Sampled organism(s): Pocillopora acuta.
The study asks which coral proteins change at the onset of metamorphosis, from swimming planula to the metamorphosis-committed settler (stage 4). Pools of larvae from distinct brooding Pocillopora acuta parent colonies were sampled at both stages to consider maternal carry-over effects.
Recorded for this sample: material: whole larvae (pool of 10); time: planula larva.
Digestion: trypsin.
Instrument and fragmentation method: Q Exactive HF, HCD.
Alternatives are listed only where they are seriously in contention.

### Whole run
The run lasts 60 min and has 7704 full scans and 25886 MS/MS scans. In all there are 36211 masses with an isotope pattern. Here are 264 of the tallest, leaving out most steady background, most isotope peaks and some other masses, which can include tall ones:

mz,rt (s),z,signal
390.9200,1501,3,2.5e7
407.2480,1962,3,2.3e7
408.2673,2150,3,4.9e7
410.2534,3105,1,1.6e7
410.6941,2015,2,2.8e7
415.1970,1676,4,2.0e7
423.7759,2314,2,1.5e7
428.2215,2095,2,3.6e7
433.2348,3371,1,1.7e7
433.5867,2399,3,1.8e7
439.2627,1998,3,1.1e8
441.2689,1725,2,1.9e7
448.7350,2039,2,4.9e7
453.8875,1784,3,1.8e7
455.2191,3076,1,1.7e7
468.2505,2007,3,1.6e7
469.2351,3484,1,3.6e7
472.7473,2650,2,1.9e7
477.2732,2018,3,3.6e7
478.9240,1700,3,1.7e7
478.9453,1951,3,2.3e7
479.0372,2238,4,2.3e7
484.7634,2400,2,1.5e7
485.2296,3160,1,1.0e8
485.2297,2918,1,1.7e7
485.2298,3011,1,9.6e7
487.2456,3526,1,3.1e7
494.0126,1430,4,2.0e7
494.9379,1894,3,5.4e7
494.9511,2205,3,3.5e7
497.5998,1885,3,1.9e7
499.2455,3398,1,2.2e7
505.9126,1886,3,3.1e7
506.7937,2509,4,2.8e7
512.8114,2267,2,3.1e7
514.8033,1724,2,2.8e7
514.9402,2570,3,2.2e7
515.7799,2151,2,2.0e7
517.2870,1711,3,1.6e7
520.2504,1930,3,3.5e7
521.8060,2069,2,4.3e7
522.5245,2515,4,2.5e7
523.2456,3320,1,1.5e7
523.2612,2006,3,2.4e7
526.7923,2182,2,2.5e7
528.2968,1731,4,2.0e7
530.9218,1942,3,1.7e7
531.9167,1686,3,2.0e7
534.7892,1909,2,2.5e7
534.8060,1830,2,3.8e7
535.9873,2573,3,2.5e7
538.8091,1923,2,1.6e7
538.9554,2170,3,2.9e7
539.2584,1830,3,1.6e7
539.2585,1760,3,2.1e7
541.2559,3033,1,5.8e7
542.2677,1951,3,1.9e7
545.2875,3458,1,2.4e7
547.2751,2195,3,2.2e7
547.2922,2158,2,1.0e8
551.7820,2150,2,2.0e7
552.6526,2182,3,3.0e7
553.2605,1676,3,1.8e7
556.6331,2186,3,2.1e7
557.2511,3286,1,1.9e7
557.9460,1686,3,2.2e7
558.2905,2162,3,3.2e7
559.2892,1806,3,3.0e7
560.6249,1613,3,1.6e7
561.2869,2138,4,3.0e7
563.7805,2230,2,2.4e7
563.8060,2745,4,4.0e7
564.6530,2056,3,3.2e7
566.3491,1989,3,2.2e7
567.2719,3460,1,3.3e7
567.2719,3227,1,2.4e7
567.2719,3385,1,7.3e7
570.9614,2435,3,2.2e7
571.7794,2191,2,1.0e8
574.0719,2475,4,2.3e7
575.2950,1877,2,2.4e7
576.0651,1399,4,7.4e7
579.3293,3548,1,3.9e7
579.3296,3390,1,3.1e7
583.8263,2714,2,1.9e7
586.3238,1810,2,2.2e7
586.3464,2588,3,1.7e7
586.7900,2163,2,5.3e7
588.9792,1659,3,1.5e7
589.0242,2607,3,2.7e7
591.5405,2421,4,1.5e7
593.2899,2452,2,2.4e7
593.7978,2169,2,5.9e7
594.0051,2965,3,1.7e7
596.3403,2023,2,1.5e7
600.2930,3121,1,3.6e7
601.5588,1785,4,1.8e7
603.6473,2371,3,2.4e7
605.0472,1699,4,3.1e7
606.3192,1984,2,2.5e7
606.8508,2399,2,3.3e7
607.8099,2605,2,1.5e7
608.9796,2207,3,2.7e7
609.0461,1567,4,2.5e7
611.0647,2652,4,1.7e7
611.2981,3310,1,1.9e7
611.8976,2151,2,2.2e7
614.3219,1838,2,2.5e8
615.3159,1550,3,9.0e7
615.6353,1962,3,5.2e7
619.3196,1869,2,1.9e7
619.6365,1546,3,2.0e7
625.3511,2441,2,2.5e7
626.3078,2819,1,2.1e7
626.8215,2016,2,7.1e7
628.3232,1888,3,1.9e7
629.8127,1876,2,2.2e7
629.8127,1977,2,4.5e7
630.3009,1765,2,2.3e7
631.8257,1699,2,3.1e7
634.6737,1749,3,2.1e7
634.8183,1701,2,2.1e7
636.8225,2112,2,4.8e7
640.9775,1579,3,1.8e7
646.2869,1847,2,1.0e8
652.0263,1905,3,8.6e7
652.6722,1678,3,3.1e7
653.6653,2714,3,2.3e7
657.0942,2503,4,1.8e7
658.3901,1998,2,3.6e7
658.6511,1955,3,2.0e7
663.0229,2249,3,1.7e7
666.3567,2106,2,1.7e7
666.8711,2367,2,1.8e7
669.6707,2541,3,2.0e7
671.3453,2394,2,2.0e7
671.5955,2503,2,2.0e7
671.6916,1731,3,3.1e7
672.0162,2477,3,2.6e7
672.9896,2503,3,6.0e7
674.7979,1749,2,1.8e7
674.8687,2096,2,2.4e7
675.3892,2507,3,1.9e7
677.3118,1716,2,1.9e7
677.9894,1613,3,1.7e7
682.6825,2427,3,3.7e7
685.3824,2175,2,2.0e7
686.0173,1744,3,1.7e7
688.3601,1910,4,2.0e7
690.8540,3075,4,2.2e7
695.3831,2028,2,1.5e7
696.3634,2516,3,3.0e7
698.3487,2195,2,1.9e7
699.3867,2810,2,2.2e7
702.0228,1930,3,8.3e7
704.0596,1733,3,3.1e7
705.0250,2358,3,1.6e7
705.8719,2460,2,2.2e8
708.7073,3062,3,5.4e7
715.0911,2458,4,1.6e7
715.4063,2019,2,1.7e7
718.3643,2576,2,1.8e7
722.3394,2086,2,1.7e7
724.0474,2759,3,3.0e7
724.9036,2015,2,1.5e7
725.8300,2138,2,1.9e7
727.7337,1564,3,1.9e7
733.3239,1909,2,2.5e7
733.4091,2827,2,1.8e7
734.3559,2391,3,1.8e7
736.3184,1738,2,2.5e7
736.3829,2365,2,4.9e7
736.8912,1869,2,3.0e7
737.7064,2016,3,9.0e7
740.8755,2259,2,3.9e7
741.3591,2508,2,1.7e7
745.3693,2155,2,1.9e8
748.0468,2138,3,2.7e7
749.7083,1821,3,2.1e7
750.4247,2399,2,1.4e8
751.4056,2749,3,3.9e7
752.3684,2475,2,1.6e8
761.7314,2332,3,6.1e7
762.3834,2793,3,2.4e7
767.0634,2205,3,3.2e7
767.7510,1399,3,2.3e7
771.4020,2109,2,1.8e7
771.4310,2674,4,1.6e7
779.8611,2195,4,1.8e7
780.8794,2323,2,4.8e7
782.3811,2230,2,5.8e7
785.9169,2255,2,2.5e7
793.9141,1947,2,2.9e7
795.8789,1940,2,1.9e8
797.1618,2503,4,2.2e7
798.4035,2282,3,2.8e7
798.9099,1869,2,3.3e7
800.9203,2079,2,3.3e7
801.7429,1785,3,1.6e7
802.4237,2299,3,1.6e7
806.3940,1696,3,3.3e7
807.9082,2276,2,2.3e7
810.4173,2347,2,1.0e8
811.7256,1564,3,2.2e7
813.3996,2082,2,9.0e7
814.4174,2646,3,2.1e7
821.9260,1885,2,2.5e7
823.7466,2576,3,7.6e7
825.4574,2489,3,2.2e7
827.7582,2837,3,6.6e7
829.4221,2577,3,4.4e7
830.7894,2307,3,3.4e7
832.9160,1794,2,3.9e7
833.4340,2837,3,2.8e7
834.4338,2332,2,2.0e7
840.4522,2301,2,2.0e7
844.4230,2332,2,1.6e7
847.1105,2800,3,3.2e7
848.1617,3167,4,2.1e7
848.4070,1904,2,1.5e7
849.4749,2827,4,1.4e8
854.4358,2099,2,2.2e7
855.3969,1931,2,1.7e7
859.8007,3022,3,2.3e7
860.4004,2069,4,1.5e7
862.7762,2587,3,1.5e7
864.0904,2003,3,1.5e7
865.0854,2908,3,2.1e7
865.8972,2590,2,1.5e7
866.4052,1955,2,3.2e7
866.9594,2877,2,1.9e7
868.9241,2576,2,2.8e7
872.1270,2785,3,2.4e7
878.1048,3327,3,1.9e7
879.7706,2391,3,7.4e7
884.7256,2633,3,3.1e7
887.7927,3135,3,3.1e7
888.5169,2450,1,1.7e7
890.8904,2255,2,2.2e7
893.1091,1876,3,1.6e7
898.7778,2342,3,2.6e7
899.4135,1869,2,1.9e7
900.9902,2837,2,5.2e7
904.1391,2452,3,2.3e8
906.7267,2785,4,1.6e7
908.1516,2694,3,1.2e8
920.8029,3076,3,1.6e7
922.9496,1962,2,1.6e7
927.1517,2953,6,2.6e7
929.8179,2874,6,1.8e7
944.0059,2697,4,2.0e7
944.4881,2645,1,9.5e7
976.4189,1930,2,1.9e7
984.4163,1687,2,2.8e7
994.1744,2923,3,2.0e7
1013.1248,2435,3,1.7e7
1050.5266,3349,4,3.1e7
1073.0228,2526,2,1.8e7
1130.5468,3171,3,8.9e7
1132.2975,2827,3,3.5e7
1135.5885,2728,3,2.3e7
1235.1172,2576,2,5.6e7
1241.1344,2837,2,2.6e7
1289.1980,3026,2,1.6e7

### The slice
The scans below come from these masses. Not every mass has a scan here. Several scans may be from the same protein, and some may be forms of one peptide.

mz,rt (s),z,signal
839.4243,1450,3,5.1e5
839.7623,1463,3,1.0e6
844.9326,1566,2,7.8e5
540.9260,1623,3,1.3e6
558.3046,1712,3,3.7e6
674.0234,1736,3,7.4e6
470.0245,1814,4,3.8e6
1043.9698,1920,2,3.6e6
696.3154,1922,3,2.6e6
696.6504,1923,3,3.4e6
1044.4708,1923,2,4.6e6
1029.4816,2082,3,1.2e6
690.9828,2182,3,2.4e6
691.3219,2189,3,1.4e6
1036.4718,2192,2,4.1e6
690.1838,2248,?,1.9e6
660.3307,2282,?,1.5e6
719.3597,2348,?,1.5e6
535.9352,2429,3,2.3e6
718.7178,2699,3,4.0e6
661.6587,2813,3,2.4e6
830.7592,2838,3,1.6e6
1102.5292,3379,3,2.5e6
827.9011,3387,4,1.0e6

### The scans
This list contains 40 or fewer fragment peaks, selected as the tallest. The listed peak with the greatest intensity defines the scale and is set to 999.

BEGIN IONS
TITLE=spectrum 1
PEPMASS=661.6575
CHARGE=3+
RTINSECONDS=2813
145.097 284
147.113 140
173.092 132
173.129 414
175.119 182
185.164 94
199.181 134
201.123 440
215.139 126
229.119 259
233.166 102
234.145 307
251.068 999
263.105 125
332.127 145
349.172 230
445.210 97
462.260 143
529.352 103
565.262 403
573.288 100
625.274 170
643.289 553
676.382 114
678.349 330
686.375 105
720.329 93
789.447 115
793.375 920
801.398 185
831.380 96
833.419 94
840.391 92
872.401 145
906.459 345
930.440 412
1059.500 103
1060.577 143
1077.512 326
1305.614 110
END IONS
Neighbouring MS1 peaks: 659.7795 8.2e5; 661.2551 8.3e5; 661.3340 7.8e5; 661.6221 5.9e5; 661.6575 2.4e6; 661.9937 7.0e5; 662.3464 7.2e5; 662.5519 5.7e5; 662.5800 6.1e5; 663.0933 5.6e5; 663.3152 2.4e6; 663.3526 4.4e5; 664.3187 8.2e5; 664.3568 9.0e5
Proposed peptide: VTDKEIDEFLDICIDSK
Reliability: 0.90
Peak assignments: y7 793.38 | b2 201.12 | a2 173.13 | b8 930.44 | y5 565.26 | y8 906.46 | y6 678.35 | b9 1077.51 | y2 234.15 | int ID 229.12 | y3 349.17 | b7 801.40 | int DIC 332.13 | y4 462.26 | y1 147.11 | b11 1305.61 | b6 686.38 | b9-H2O 1059.50 | b5 573.29 | int LDIC 445.21

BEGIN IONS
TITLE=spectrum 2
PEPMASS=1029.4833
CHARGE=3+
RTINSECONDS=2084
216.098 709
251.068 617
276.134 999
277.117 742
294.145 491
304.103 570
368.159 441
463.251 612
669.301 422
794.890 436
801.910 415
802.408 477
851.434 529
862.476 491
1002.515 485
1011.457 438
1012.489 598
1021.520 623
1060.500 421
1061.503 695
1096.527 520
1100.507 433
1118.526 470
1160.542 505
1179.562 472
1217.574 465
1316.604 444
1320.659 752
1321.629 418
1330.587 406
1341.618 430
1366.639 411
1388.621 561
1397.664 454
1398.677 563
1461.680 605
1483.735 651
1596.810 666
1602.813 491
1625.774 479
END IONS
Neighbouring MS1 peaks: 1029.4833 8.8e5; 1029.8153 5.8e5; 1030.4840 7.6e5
Proposed peptide: FADENFSLKHTGAGILSM(+15.99)ANAGANTNGSQF
Reliability: 0.60
Peak assignments: y2-H2O 276.13 | y2-NH3 277.12 | y29-NH3(2+) 1461.68 | b16(2+) 851.43 | b21(2+) 1096.53 | y2 294.15 | b24(2+) 1217.57 | b26-NH3(2+) 1316.60 | b15(2+) 794.89

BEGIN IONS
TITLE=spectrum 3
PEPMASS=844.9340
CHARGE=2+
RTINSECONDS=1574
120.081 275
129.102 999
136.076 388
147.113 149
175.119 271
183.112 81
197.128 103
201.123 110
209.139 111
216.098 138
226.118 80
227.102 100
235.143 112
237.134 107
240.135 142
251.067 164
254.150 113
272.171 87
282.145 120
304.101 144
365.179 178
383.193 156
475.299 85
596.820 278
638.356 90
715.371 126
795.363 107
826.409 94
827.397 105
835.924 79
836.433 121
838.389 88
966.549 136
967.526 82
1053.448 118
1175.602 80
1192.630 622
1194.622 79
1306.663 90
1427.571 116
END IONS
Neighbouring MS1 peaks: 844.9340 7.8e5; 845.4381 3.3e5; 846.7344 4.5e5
Proposed peptide: (-17.03)-QAVTNPENTLYATKR
Reliability: 0.99
Peak assignments: y10 1192.63 | imm(Y) 136.08 | y10(2+) 596.82 | y1 175.12 | b4-H2O 365.18 | b4 383.19 | int TN 216.10 | p-H2O(2+) 13C 836.43 | b3 282.15 | a3 254.15 | int VT 201.12 | int PE 227.10 | y11 1306.66 | y5 638.36 | y4 475.30 | int VT-H2O 183.11 | y10-NH3 1175.60 | p-H2O(2+) 835.92

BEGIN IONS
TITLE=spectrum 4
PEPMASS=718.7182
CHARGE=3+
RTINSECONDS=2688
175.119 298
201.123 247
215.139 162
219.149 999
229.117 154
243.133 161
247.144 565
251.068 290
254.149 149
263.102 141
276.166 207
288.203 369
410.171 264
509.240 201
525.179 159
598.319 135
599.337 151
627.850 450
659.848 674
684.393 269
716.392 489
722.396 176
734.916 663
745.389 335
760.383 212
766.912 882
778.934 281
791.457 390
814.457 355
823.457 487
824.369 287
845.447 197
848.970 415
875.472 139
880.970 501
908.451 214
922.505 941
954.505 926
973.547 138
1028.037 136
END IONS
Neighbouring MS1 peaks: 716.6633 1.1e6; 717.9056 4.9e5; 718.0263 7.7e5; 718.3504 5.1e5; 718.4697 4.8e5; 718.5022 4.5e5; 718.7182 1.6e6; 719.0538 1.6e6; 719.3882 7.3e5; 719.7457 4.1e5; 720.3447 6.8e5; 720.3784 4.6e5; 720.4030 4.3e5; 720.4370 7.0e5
Proposed peptide: VFFDITIGGSSAGRVVMELR
Reliability: 0.90
Peak assignments: a2 219.15 | y18(2+) 954.51 | y15(2+) 766.91 | y13(2+) 659.85 | b2 247.14 | y17(2+) 880.97 | y14(2+) 716.39 | y16(2+) 823.46 | y2 288.20 | y16-H2O(2+) 814.46 | b15-H2O(2+) 745.39 | y1 175.12 | int FFD 410.17 | int DI-CO 201.12 | b4 509.24 | int IT 215.14 | int EL 243.13 | int DI 229.12 | int FD 263.10 | b8-H2O 875.47 | y19(2+) 1028.04

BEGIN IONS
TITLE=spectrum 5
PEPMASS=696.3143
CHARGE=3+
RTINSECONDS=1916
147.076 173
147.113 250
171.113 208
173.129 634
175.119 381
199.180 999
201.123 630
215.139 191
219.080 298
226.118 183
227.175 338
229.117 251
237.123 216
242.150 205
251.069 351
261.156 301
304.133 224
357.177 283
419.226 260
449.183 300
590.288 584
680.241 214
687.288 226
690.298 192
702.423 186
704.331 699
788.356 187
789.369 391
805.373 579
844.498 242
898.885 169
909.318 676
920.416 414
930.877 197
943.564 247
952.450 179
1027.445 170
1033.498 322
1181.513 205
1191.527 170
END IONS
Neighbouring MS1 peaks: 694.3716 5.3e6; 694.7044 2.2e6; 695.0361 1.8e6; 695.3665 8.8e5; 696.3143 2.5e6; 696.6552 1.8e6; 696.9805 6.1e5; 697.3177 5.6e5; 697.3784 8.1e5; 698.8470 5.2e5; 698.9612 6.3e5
Proposed peptide: IIPGFM[+15.9949]CQGGDFTNGNGTGGK
Reliability: 0.90
Peak assignments: a2 199.18 | y8 704.33 | y7 590.29 | y9 805.37 | b2 227.18 | y3 261.16 | int PGFM[+15.9949] 449.18 | y5 419.23 | y1 147.11 | y13 1181.51 | y19(2+) 930.88 | y9-NH3 788.36 | y10 952.45 | y19-CH4SO(2+) 898.89
Likely interfering peptide: DLQLMVEEEQR/2 at m/z 695.34, with y1 175.12 | b2 229.12 | b3 357.18 | y6 789.37 | y7 920.42 | y8 1033.50

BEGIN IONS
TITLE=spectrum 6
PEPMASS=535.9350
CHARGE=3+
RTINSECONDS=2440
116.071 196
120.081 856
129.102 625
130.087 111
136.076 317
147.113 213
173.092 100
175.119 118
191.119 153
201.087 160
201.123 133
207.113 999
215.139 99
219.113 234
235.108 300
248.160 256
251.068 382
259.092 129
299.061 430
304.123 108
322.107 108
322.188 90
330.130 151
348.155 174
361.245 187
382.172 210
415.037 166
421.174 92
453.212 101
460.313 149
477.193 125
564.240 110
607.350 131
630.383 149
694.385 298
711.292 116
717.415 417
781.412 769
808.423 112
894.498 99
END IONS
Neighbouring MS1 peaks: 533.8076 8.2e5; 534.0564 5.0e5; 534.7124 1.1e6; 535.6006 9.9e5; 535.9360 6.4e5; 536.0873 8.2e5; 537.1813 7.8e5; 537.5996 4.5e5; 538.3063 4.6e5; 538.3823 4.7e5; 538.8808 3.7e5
Proposed peptide: KHAEDMLSTKSSGSK
Reliability: 0.90
Peak assignments: y8 781.41 | y1-H2O 129.10 | y7 694.39 | y1 147.11 | y1-NH3 130.09 | b5-NH3 564.24 | y9 894.50
Likely interfering peptide: SFFAEEISSM(+15.99)VLTK/3 at m/z 535.60, with b2 235.11 | y2 248.16 | y3 361.25 | b4 453.21 | y4 460.31 | y5 607.35

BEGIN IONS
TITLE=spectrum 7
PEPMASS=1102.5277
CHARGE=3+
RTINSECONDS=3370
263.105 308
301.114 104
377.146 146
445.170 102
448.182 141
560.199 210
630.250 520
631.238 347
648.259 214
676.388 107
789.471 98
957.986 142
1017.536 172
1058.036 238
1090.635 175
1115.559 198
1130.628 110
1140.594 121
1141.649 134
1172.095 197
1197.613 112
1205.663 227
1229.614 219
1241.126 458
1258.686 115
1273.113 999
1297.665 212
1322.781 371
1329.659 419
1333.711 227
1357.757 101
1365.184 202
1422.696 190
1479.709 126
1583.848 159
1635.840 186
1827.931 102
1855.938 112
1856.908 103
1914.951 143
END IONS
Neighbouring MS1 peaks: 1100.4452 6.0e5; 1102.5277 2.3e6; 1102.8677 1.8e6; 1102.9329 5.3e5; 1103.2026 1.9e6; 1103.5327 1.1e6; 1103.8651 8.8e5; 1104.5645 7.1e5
Proposed peptide: EAFDNAISDLDSLSEDSYKDSTLIM(+15.99)QLLR
Reliability: 0.99
Peak assignments: y22(2+) 1273.11 | b6-H2O 630.25 | y22-CH4SO(2+) 1241.13 | y23(2+) 1329.66 | b6-NH3 631.24 | int FD 263.11 | y18(2+) 1058.04 | y10 1205.66 | y21(2+) 1229.61 | b6 648.26 | y23-CH4SO(2+) 1297.67 | b5-NH3 560.20 | y24(2+) 1365.18 | y19(2+) 1115.56 | y20(2+) 1172.10 | y9 1090.64 | y13 1583.85 | int FDN 377.15 | y16 1914.95 | y16(2+) 957.99 | int AFDN 448.18 | y26(2+) 1479.71 | y21-CH4SO(2+) 1197.61 | y5 676.39 | int DNA 301.11 | y15 1827.93 | b4-H2O 445.17 | y6 789.47

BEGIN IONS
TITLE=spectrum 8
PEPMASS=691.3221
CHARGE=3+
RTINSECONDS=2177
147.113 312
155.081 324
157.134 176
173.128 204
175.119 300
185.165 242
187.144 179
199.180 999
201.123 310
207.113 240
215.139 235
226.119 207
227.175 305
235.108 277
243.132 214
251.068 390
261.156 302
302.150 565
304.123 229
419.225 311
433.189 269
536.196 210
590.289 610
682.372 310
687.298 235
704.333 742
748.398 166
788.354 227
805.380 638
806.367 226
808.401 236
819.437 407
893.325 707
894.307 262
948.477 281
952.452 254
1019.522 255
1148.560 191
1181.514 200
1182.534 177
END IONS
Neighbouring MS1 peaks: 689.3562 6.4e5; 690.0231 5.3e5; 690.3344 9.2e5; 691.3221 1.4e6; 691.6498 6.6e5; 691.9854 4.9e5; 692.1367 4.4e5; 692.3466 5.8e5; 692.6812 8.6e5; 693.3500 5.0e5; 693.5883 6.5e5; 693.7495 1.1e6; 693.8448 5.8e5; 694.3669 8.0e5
Proposed peptide: IIPGFMCQGGDFTNGNGTGGK via the M+1 peak
Reliability: 0.90
Peak assignments: a2 199.18 | y8 704.33 | y9 805.38 | y7 590.29 | int PGF 302.15 | y1 147.11 | y5 419.23 | b2 227.18 | y3 261.16 | int PGFM 433.19 | y10 952.45 | y9-NH3 788.35 | int PGFMC 536.20 | y13 1181.51

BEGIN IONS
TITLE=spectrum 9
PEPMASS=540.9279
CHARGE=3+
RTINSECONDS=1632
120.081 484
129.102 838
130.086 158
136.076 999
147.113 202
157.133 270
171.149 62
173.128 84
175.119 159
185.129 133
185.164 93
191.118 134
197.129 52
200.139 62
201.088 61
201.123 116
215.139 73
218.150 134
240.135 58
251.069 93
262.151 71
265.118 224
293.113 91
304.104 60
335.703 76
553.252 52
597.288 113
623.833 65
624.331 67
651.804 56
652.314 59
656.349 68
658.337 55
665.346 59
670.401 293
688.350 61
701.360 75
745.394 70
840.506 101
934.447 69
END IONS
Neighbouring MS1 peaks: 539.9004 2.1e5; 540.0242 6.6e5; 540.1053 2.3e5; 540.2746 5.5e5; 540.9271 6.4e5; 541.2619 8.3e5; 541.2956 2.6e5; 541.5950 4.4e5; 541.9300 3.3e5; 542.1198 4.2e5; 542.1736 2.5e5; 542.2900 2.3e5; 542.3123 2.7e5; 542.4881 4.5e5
Proposed peptide: YEEM(+15.99)AEFM(+15.99)KLVAK
Reliability: 0.90
Peak assignments: imm(Y) 136.08 | y1-H2O 129.10 | imm(F) 120.08 | a2 265.12 | y1 147.11 | y1-NH3 130.09 | y2 218.15 | y2-NH3 201.12 | b2 293.11 | y2-H2O 200.14

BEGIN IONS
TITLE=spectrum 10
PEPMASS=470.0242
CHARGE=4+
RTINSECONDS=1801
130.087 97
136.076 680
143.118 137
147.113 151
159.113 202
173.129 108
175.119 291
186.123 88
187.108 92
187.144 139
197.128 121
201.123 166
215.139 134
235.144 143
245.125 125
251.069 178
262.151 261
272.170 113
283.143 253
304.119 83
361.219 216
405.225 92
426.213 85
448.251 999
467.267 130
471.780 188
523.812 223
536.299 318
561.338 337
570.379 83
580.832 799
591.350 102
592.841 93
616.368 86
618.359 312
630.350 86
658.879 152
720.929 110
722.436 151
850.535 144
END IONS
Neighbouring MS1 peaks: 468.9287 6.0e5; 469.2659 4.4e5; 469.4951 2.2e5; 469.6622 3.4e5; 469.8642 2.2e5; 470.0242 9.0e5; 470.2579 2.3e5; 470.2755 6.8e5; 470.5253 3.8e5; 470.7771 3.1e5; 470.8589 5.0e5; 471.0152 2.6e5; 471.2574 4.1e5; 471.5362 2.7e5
Proposed peptide: LTRAKFESLVSDLIQR via the M+1 peak
Reliability: 0.30
Peak assignments: y1 175.12 | b9(2+) 523.81 | a2 187.14 | b2 215.14 | b8(2+) 467.27 | b2-H2O 197.13 | b3(2+) 186.12 | b5 570.38

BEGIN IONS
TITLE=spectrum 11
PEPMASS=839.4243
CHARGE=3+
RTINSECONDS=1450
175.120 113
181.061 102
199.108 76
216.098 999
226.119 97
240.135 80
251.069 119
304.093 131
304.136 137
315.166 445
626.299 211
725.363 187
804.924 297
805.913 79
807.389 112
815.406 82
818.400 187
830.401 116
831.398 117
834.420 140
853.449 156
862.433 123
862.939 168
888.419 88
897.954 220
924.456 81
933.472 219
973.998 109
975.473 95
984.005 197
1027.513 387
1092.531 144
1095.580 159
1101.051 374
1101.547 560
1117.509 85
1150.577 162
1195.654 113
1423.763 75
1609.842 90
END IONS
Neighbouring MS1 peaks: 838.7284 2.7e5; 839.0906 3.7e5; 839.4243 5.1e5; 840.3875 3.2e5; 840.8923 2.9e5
Proposed peptide: SQVFSTAADGQTQVEIKVHQGER via the M+1 peak
Reliability: 0.99
Peak assignments: b2 216.10 | y20(2+) 13C 1101.55 | b3 315.17 | y19(2+) 1027.51 | y20(2+) 1101.05 | y14(2+) 804.92 | y16(2+) 897.95 | y17(2+) 933.47 | y5 626.30 | y18(2+) 984.01 | y6 725.36 | y15(2+) 13C 862.94 | y21(2+) 1150.58 | y9 1095.58 | y7 853.45 | y20-NH3(2+) 1092.53 | y15(2+) 862.43 | y1 175.12 | y18-NH3(2+) 975.47 | y17-H2O(2+) 924.46 | y12 1423.76

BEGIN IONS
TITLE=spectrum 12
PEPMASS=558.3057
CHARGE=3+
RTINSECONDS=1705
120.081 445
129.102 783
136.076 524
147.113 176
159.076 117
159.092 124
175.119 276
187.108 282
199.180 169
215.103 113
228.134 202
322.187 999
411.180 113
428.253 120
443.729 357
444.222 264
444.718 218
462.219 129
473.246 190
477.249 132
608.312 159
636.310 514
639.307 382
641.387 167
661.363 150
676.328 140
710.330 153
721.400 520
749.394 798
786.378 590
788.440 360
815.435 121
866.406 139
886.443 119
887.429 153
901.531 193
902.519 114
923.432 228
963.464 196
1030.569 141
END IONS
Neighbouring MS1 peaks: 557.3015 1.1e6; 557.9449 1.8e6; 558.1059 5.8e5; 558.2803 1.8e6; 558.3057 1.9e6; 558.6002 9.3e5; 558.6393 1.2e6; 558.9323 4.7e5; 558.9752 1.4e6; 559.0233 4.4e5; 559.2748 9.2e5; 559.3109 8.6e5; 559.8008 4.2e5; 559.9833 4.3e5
Proposed peptide: VQSTVQEIFGRPPSK
Reliability: 0.90
Peak assignments: y1-H2O 129.10 | imm(F) 120.08 | y7 788.44 | b2 228.13 | y8 901.53 | y1 147.11 | y9 1030.57 | y4 428.25
Likely interfering peptide: RASSAYIHFTTDFR/3 at m/z 557.95, with y1 175.12 | y2 322.19 | b5 473.25 | b6 636.31 | y5 639.31 | b7 749.39 | y6 786.38 | y7 923.43

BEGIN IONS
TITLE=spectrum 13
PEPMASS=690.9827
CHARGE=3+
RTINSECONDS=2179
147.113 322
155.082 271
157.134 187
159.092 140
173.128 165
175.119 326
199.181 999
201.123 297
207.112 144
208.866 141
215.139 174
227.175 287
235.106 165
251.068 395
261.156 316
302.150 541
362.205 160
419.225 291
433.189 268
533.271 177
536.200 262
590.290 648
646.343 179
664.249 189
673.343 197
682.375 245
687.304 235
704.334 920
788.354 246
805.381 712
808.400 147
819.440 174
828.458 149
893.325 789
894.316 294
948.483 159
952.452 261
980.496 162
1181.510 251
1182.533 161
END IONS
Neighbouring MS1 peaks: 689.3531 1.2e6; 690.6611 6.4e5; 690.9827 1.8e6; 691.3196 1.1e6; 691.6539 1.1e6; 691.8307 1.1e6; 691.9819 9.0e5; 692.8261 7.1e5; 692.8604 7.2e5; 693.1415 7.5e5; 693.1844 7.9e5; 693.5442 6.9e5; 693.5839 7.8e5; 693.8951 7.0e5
Against scan 5, this peptide measures about 15.99 Da lighter. The peaks in common include scan 5's y1, y3, y5, y7, y8, y9, y10 and y13.
Proposed peptide: IIPGFMCQGGDFTNGNGTGGK
Reliability: 0.90
Peak assignments: a2 199.18 | y8 704.33 | y9 805.38 | y7 590.29 | int PGF 302.15 | y1 147.11 | y3 261.16 | y5 419.23 | b2 227.18 | int PG 155.08 | int PGFM 433.19 | int PGFMC 536.20 | y10 952.45 | y13 1181.51 | y9-NH3 788.35 | y8-NH3 687.30 | y6 533.27 | y4 362.21

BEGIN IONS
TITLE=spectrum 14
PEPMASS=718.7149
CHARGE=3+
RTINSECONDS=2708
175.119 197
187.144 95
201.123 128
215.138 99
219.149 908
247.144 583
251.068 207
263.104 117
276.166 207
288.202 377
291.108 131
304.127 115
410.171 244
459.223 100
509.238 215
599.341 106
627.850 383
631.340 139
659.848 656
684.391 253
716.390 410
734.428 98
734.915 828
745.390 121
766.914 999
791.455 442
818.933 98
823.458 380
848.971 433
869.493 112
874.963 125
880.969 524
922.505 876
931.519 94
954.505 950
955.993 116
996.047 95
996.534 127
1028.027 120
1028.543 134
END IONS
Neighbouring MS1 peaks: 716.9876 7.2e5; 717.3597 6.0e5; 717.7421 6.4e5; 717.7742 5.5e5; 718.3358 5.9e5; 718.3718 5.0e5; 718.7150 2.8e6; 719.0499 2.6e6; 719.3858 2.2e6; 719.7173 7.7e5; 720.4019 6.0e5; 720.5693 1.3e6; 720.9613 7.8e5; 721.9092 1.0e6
Same precursor as scan 4 and at about the same time. Shared peaks include scan 4's y2, y13(2+), y14(2+), y15(2+), y16(2+), y17(2+), y18(2+) and y19(2+).
Proposed peptide: VFFDITIGGSSAGRVVMELR
Reliability: 0.99
Peak assignments: y15(2+) 766.91 | y18(2+) 954.51 | a2 219.15 | y13(2+) 659.85 | b2 247.14 | y17(2+) 880.97 | y14(2+) 716.39 | y16(2+) 823.46 | y2 288.20 | int FFD 410.17 | b4 509.24 | y1 175.12 | y12(2+) 631.34 | b15-H2O(2+) 745.39 | y19(2+) 1028.03 | int FD 263.10 | int VVME 459.22 | int IT 215.14 | int IT-CO 187.14

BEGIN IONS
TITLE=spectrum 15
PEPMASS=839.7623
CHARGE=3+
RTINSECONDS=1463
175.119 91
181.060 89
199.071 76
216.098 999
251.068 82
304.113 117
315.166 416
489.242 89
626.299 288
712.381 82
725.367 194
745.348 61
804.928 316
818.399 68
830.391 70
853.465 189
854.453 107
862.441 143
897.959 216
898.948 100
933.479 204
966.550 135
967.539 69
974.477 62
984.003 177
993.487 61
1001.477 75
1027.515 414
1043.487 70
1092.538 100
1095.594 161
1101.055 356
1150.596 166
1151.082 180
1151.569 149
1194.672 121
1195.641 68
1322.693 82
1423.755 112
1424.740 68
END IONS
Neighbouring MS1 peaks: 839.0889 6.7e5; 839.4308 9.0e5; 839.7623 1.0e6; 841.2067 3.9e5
Proposed peptide: SQVFSTAADGQTQVEIKVHQGER via the M+2 peak
Reliability: 0.99
Peak assignments: b2 216.10 | b3 315.17 | y19(2+) 1027.52 | y20(2+) 1101.06 | y14(2+) 804.93 | y5 626.30 | y16(2+) 897.96 | y17(2+) 933.48 | y6 725.37 | y7 853.47 | y18(2+) 984.00 | y21(2+) 1150.60 | y9 1095.59 | y15(2+) 862.44 | y8 966.55 | y10 1194.67 | y12 1423.76 | y20-NH3(2+) 1092.54 | y1 175.12 | y4 489.24 | y12(2+) 712.38 | b2-NH3 199.07

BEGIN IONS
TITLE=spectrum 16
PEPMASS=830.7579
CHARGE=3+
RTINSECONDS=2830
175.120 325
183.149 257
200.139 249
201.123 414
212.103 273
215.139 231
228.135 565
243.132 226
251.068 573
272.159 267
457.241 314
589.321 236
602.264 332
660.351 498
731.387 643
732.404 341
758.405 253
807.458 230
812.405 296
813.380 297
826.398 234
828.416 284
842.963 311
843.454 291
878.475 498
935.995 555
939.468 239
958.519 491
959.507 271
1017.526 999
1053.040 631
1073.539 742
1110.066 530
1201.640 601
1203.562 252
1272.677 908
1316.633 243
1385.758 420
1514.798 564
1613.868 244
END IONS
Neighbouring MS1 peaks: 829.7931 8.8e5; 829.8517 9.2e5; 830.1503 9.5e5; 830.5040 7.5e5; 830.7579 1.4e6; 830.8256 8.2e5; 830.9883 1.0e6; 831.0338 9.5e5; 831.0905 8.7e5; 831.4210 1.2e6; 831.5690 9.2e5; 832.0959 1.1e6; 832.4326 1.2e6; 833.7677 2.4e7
Proposed peptide: SALNAYDAAVEIAKDNLAATCPIR
Reliability: 0.90
Peak assignments: y19(2+) 1017.53 | y12 1272.68 | y10 1073.54 | y7 731.39 | y20(2+) 1053.04 | y11 1201.64 | int LN 228.14 | y14 1514.80 | y18(2+) 936.00 | y21(2+) 1110.07 | y6 660.35 | y17(2+) 878.48 | y9 958.52 | y13 1385.76 | y1 175.12 | b5 457.24 | y16(2+) 842.96 | b3 272.16 | int AK 200.14 | y15 1613.87 | y5 589.32

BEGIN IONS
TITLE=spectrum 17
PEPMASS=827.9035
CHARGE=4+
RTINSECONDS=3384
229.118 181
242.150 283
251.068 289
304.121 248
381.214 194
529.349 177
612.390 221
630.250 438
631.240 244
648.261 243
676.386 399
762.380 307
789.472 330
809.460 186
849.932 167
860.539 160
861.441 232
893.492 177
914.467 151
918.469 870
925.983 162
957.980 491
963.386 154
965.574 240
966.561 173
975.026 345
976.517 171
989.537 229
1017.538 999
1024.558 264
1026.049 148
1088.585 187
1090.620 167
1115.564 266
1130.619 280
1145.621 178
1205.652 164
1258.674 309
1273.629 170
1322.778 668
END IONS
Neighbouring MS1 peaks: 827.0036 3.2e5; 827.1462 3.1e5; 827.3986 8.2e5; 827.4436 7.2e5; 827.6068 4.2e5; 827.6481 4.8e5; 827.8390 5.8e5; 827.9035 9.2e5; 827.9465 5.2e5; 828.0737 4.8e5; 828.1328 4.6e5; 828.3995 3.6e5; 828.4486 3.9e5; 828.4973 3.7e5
Proposed peptide: EAFDNAISDLDSLSEDSYKDSTLIM(+15.99)QLLR via the M+3 peak
Reliability: 0.90
Peak assignments: y16(2+) 957.98 | b6-H2O 630.25 | y5 676.39 | y6 789.47 | y19(2+) 1115.56 | b6-NH3 631.24 | b6 648.26 | y4 529.35 | y9 1090.62 | y14(2+) 849.93 | y10 1205.65 | y16-CH4SO(2+) 925.98 | y15(2+) 914.47

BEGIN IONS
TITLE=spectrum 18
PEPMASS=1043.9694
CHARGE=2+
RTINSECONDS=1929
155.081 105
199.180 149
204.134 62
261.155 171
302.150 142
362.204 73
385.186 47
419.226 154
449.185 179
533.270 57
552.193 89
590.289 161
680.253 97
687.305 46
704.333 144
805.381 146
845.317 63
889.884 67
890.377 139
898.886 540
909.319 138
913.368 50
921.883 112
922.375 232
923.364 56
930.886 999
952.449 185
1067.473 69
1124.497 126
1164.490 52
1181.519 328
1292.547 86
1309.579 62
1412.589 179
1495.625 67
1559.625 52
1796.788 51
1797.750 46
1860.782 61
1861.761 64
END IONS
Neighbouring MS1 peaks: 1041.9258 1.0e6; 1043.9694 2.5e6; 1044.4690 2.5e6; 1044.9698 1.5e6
The same neutral mass as scan 5, in a different charge state and at about the same time. Shared peaks include that scan's y3, y5, y7, y8, y9, y10, y13 and y19(2+).
Proposed peptide: IIPGFM[+15.9949]CQGGDFTNGNGTGGK
Reliability: 0.90
Peak assignments: y19(2+) 930.89 | y19-CH4SO(2+) 898.89 | y13 1181.52 | y19-NH3(2+) 922.38 | y10 952.45 | y15 1412.59 | int PGFM[+15.9949] 449.19 | y3 261.16 | y7 590.29 | y5 419.23 | a2 199.18 | y9 805.38 | y8 704.33 | int PGF 302.15 | y12 1124.50 | y19-H2O(2+) 921.88 | int PG 155.08 | int PGFM[+15.9949]CQ 680.25 | int PGFM[+15.9949]C 552.19 | y14-NH3 1292.55 | y4 362.20 | y11 1067.47 | y16-CH4SO 1495.63 | y14 1309.58 | y2 204.13 | y6 533.27 | y13-NH3 1164.49 | y16 1559.63 | y8-NH3 687.31

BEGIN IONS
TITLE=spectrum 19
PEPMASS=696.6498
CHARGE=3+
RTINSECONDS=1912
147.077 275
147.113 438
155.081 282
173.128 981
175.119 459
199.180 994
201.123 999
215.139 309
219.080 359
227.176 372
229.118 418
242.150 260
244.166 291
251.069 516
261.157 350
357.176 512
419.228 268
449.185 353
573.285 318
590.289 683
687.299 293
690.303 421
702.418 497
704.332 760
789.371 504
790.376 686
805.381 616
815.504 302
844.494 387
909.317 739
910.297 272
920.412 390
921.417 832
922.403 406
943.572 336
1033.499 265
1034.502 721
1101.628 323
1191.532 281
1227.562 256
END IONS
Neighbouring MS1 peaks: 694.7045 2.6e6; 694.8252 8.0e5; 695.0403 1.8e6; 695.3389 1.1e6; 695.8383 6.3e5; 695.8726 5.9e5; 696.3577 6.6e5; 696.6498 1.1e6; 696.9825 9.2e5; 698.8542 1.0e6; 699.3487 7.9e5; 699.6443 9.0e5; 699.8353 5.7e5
Proposed peptide: IIPGFM[+15.9949]CQGGDFTNGNGTGGK via the M+1 peak
Reliability: 0.55
Other possibilities: IIP[+15.9949]GFMCQGGDFTNGNGTGGK via the M+1 peak (0.35)
Peak assignments (first sequence): a2 199.18 | y8 704.33 | y7 590.29 | y9 805.38 | y1 147.11 | b2 227.18 | int PGFM[+15.9949] 449.19 | y3 261.16 | y8-NH3 687.30 | y5 419.23

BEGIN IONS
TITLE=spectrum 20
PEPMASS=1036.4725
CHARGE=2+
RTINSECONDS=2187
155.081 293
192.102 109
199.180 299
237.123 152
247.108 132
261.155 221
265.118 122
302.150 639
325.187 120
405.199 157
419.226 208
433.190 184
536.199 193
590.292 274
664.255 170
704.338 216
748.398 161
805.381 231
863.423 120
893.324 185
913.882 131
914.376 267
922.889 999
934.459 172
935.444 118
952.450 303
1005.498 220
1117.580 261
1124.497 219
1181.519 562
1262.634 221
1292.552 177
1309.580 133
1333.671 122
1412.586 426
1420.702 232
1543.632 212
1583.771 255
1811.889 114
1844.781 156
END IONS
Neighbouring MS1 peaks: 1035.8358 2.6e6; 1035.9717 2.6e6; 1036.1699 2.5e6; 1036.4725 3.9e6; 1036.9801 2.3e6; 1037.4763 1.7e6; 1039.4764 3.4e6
Proposed peptide: IIPGFMCQGGDFTNGNGTGGK via the M+1 peak
Reliability: 0.90
Peak assignments: y19(2+) 922.89 | int PGF 302.15 | y13 1181.52 | y15 1412.59 | y10 952.45 | a2 199.18 | int PG 155.08 | y7 590.29 | y19-NH3(2+) 914.38 | y9 805.38 | y3 261.16 | y12 1124.50 | y8 704.34 | y16 1543.63 | y5 419.23 | int PGFMC 536.20 | int PGFM 433.19 | y14-NH3 1292.55 | int PGFMCQ 664.26 | y19 1844.78 | y14 1309.58 | y19-H2O(2+) 913.88

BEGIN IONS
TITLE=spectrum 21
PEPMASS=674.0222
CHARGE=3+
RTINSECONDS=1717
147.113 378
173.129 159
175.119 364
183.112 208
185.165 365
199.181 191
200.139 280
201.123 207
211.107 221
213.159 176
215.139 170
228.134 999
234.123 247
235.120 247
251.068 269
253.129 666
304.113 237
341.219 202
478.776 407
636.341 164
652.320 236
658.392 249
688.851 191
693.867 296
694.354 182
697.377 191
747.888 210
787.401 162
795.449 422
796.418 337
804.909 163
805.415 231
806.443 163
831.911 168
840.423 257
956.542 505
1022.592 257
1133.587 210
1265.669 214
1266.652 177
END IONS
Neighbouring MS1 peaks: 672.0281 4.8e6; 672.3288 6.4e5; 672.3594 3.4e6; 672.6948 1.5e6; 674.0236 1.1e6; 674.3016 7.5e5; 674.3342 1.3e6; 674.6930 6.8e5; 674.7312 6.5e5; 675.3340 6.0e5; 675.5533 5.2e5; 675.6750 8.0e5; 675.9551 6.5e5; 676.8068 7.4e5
Proposed peptide: none found

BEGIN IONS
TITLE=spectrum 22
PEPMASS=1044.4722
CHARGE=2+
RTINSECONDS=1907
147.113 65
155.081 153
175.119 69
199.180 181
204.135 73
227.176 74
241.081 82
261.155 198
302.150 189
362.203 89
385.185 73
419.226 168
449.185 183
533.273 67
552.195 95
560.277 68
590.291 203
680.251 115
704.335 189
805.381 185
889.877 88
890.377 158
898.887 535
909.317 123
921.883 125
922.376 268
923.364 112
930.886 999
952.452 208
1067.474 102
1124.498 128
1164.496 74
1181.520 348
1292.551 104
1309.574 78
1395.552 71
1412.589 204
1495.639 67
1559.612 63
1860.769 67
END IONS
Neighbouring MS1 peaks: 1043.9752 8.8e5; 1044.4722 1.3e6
Proposed peptide: IIPGFM[+15.9949]CQGGDFTNGNGTGGK via the M+1 peak
Reliability: 0.75
Other possibilities: IIP[+15.9949]GFMCQGGDFTNGNGTGGK via the M+1 peak (0.15)
Peak assignments (first sequence): y19(2+) 930.89 | y19-CH4SO(2+) 898.89 | y13 1181.52 | y19-NH3(2+) 922.38 | y10 952.45 | y15 1412.59 | y7 590.29 | y3 261.16 | int PGF 302.15 | y8 704.34 | y9 805.38 | int PGFM[+15.9949] 449.19 | a2 199.18 | y5 419.23 | int PG 155.08 | y12 1124.50 | y19-H2O(2+) 921.88 | int PGFM[+15.9949]CQ 680.25 | y14-NH3 1292.55 | y11 1067.47 | int PGFM[+15.9949]C 552.20 | y4 362.20 | y14 1309.57 | b2 227.18 | y13-NH3 1164.50 | y2 204.14 | y15-NH3 1395.55 | y6 533.27 | y19 1860.77 | y1 147.11 | y16 1559.61

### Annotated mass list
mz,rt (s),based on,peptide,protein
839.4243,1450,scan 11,SQVFSTAADGQTQVEIKVHQGER via the M+1 peak,"Stress-70 protein, mitochondrial (A0AAU9X7J9)"
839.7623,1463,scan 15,SQVFSTAADGQTQVEIKVHQGER via the M+2 peak,"Stress-70 protein, mitochondrial (A0AAU9X7J9)"
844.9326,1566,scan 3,(-17.03)-QAVTNPENTLYATKR,"Stress-70 protein, mitochondrial (A0AAU9X7J9)"
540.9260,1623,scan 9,YEEM(+15.99)AEFM(+15.99)KLVAK,14-3-3 domain-containing protein (A0A3M6TIB6)
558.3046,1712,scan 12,VQSTVQEIFGRPPSK,"Stress-70 protein, mitochondrial (A0AAU9X7J9)"
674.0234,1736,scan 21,no label,-
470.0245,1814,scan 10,LTRAKFESLVSDLIQR via the M+1 peak (only a guess),"Stress-70 protein, mitochondrial (A0AAU9X7J9), if the peptide is right"
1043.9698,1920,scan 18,IIPGFM[+15.9949]CQGGDFTNGNGTGGK,Peptidyl-prolyl cis-trans isomerase (A0A3M6TC95)
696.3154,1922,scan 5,IIPGFM[+15.9949]CQGGDFTNGNGTGGK,Peptidyl-prolyl cis-trans isomerase (A0A3M6TC95)
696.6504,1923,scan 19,IIPGFM[+15.9949]CQGGDFTNGNGTGGK via the M+1 peak (site uncertain),Peptidyl-prolyl cis-trans isomerase (A0A3M6TC95)
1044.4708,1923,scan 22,IIPGFM[+15.9949]CQGGDFTNGNGTGGK via the M+1 peak (site uncertain),Peptidyl-prolyl cis-trans isomerase (A0A3M6TC95)
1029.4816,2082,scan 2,FADENFSLKHTGAGILSM(+15.99)ANAGANTNGSQF (uncertain),"Peptidyl-prolyl cis-trans isomerase (A0A3M6TC95), if the peptide is right"
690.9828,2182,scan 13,IIPGFMCQGGDFTNGNGTGGK,Peptidyl-prolyl cis-trans isomerase (A0A3M6TC95)
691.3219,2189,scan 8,IIPGFMCQGGDFTNGNGTGGK via the M+1 peak,Peptidyl-prolyl cis-trans isomerase (A0A3M6TC95)
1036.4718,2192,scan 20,IIPGFMCQGGDFTNGNGTGGK via the M+1 peak,Peptidyl-prolyl cis-trans isomerase (A0A3M6TC95)
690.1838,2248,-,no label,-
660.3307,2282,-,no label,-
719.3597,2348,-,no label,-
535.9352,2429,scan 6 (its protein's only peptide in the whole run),KHAEDMLSTKSSGSK,Folate receptor-like domain-containing protein (A0A3M6T6G4) (rests on one peptide)
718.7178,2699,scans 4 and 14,VFFDITIGGSSAGRVVMELR,Peptidyl-prolyl cis-trans isomerase (A0A3M6TC95)
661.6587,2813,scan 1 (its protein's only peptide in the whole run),VTDKEIDEFLDICIDSK,Folate receptor-like domain-containing protein (A0A3M6T6G4) (rests on one peptide)
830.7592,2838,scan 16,SALNAYDAAVEIAKDNLAATCPIR,14-3-3 domain-containing protein (A0A3M6TIB6)
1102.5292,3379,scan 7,EAFDNAISDLDSLSEDSYKDSTLIM(+15.99)QLLR,14-3-3 domain-containing protein (A0A3M6TIB6)
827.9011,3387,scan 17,EAFDNAISDLDSLSEDSYKDSTLIM(+15.99)QLLR via the M+3 peak,14-3-3 domain-containing protein (A0A3M6TIB6)

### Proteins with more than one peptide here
- Scans 1 and 6: 2 peptides of Folate receptor-like domain-containing protein (pdam_00005053, A0A3M6T6G4, Pocillopora damicornis). These scans cover residues 21-37 and 227-241 of its 259 residues.
- Scans 3, 11, 12 and 15: 3 peptides of Stress-70 protein, mitochondrial (PMEA_00018908, A0AAU9X7J9, Pocillopora meandrina). These scans cover residues 115-129, 402-416 and 476-498 of its 692 residues. Scan 10 may belong here too.
- Scans 4, 5, 8, 13, 14, 18, 19, 20 and 22: 2 peptides of Peptidyl-prolyl cis-trans isomerase (pdam_00008182, A0A3M6TC95, Pocillopora damicornis). These scans cover residues 6-25 and 56-76 of its 165 residues. Scan 2 may belong here too.
- Scans 7, 9, 16 and 17: 3 peptides of 14-3-3 domain-containing protein (pdam_00013984, A0A3M6TIB6, Pocillopora damicornis). These scans cover residues 20-32, 154-177 and 204-232 of its 261 residues.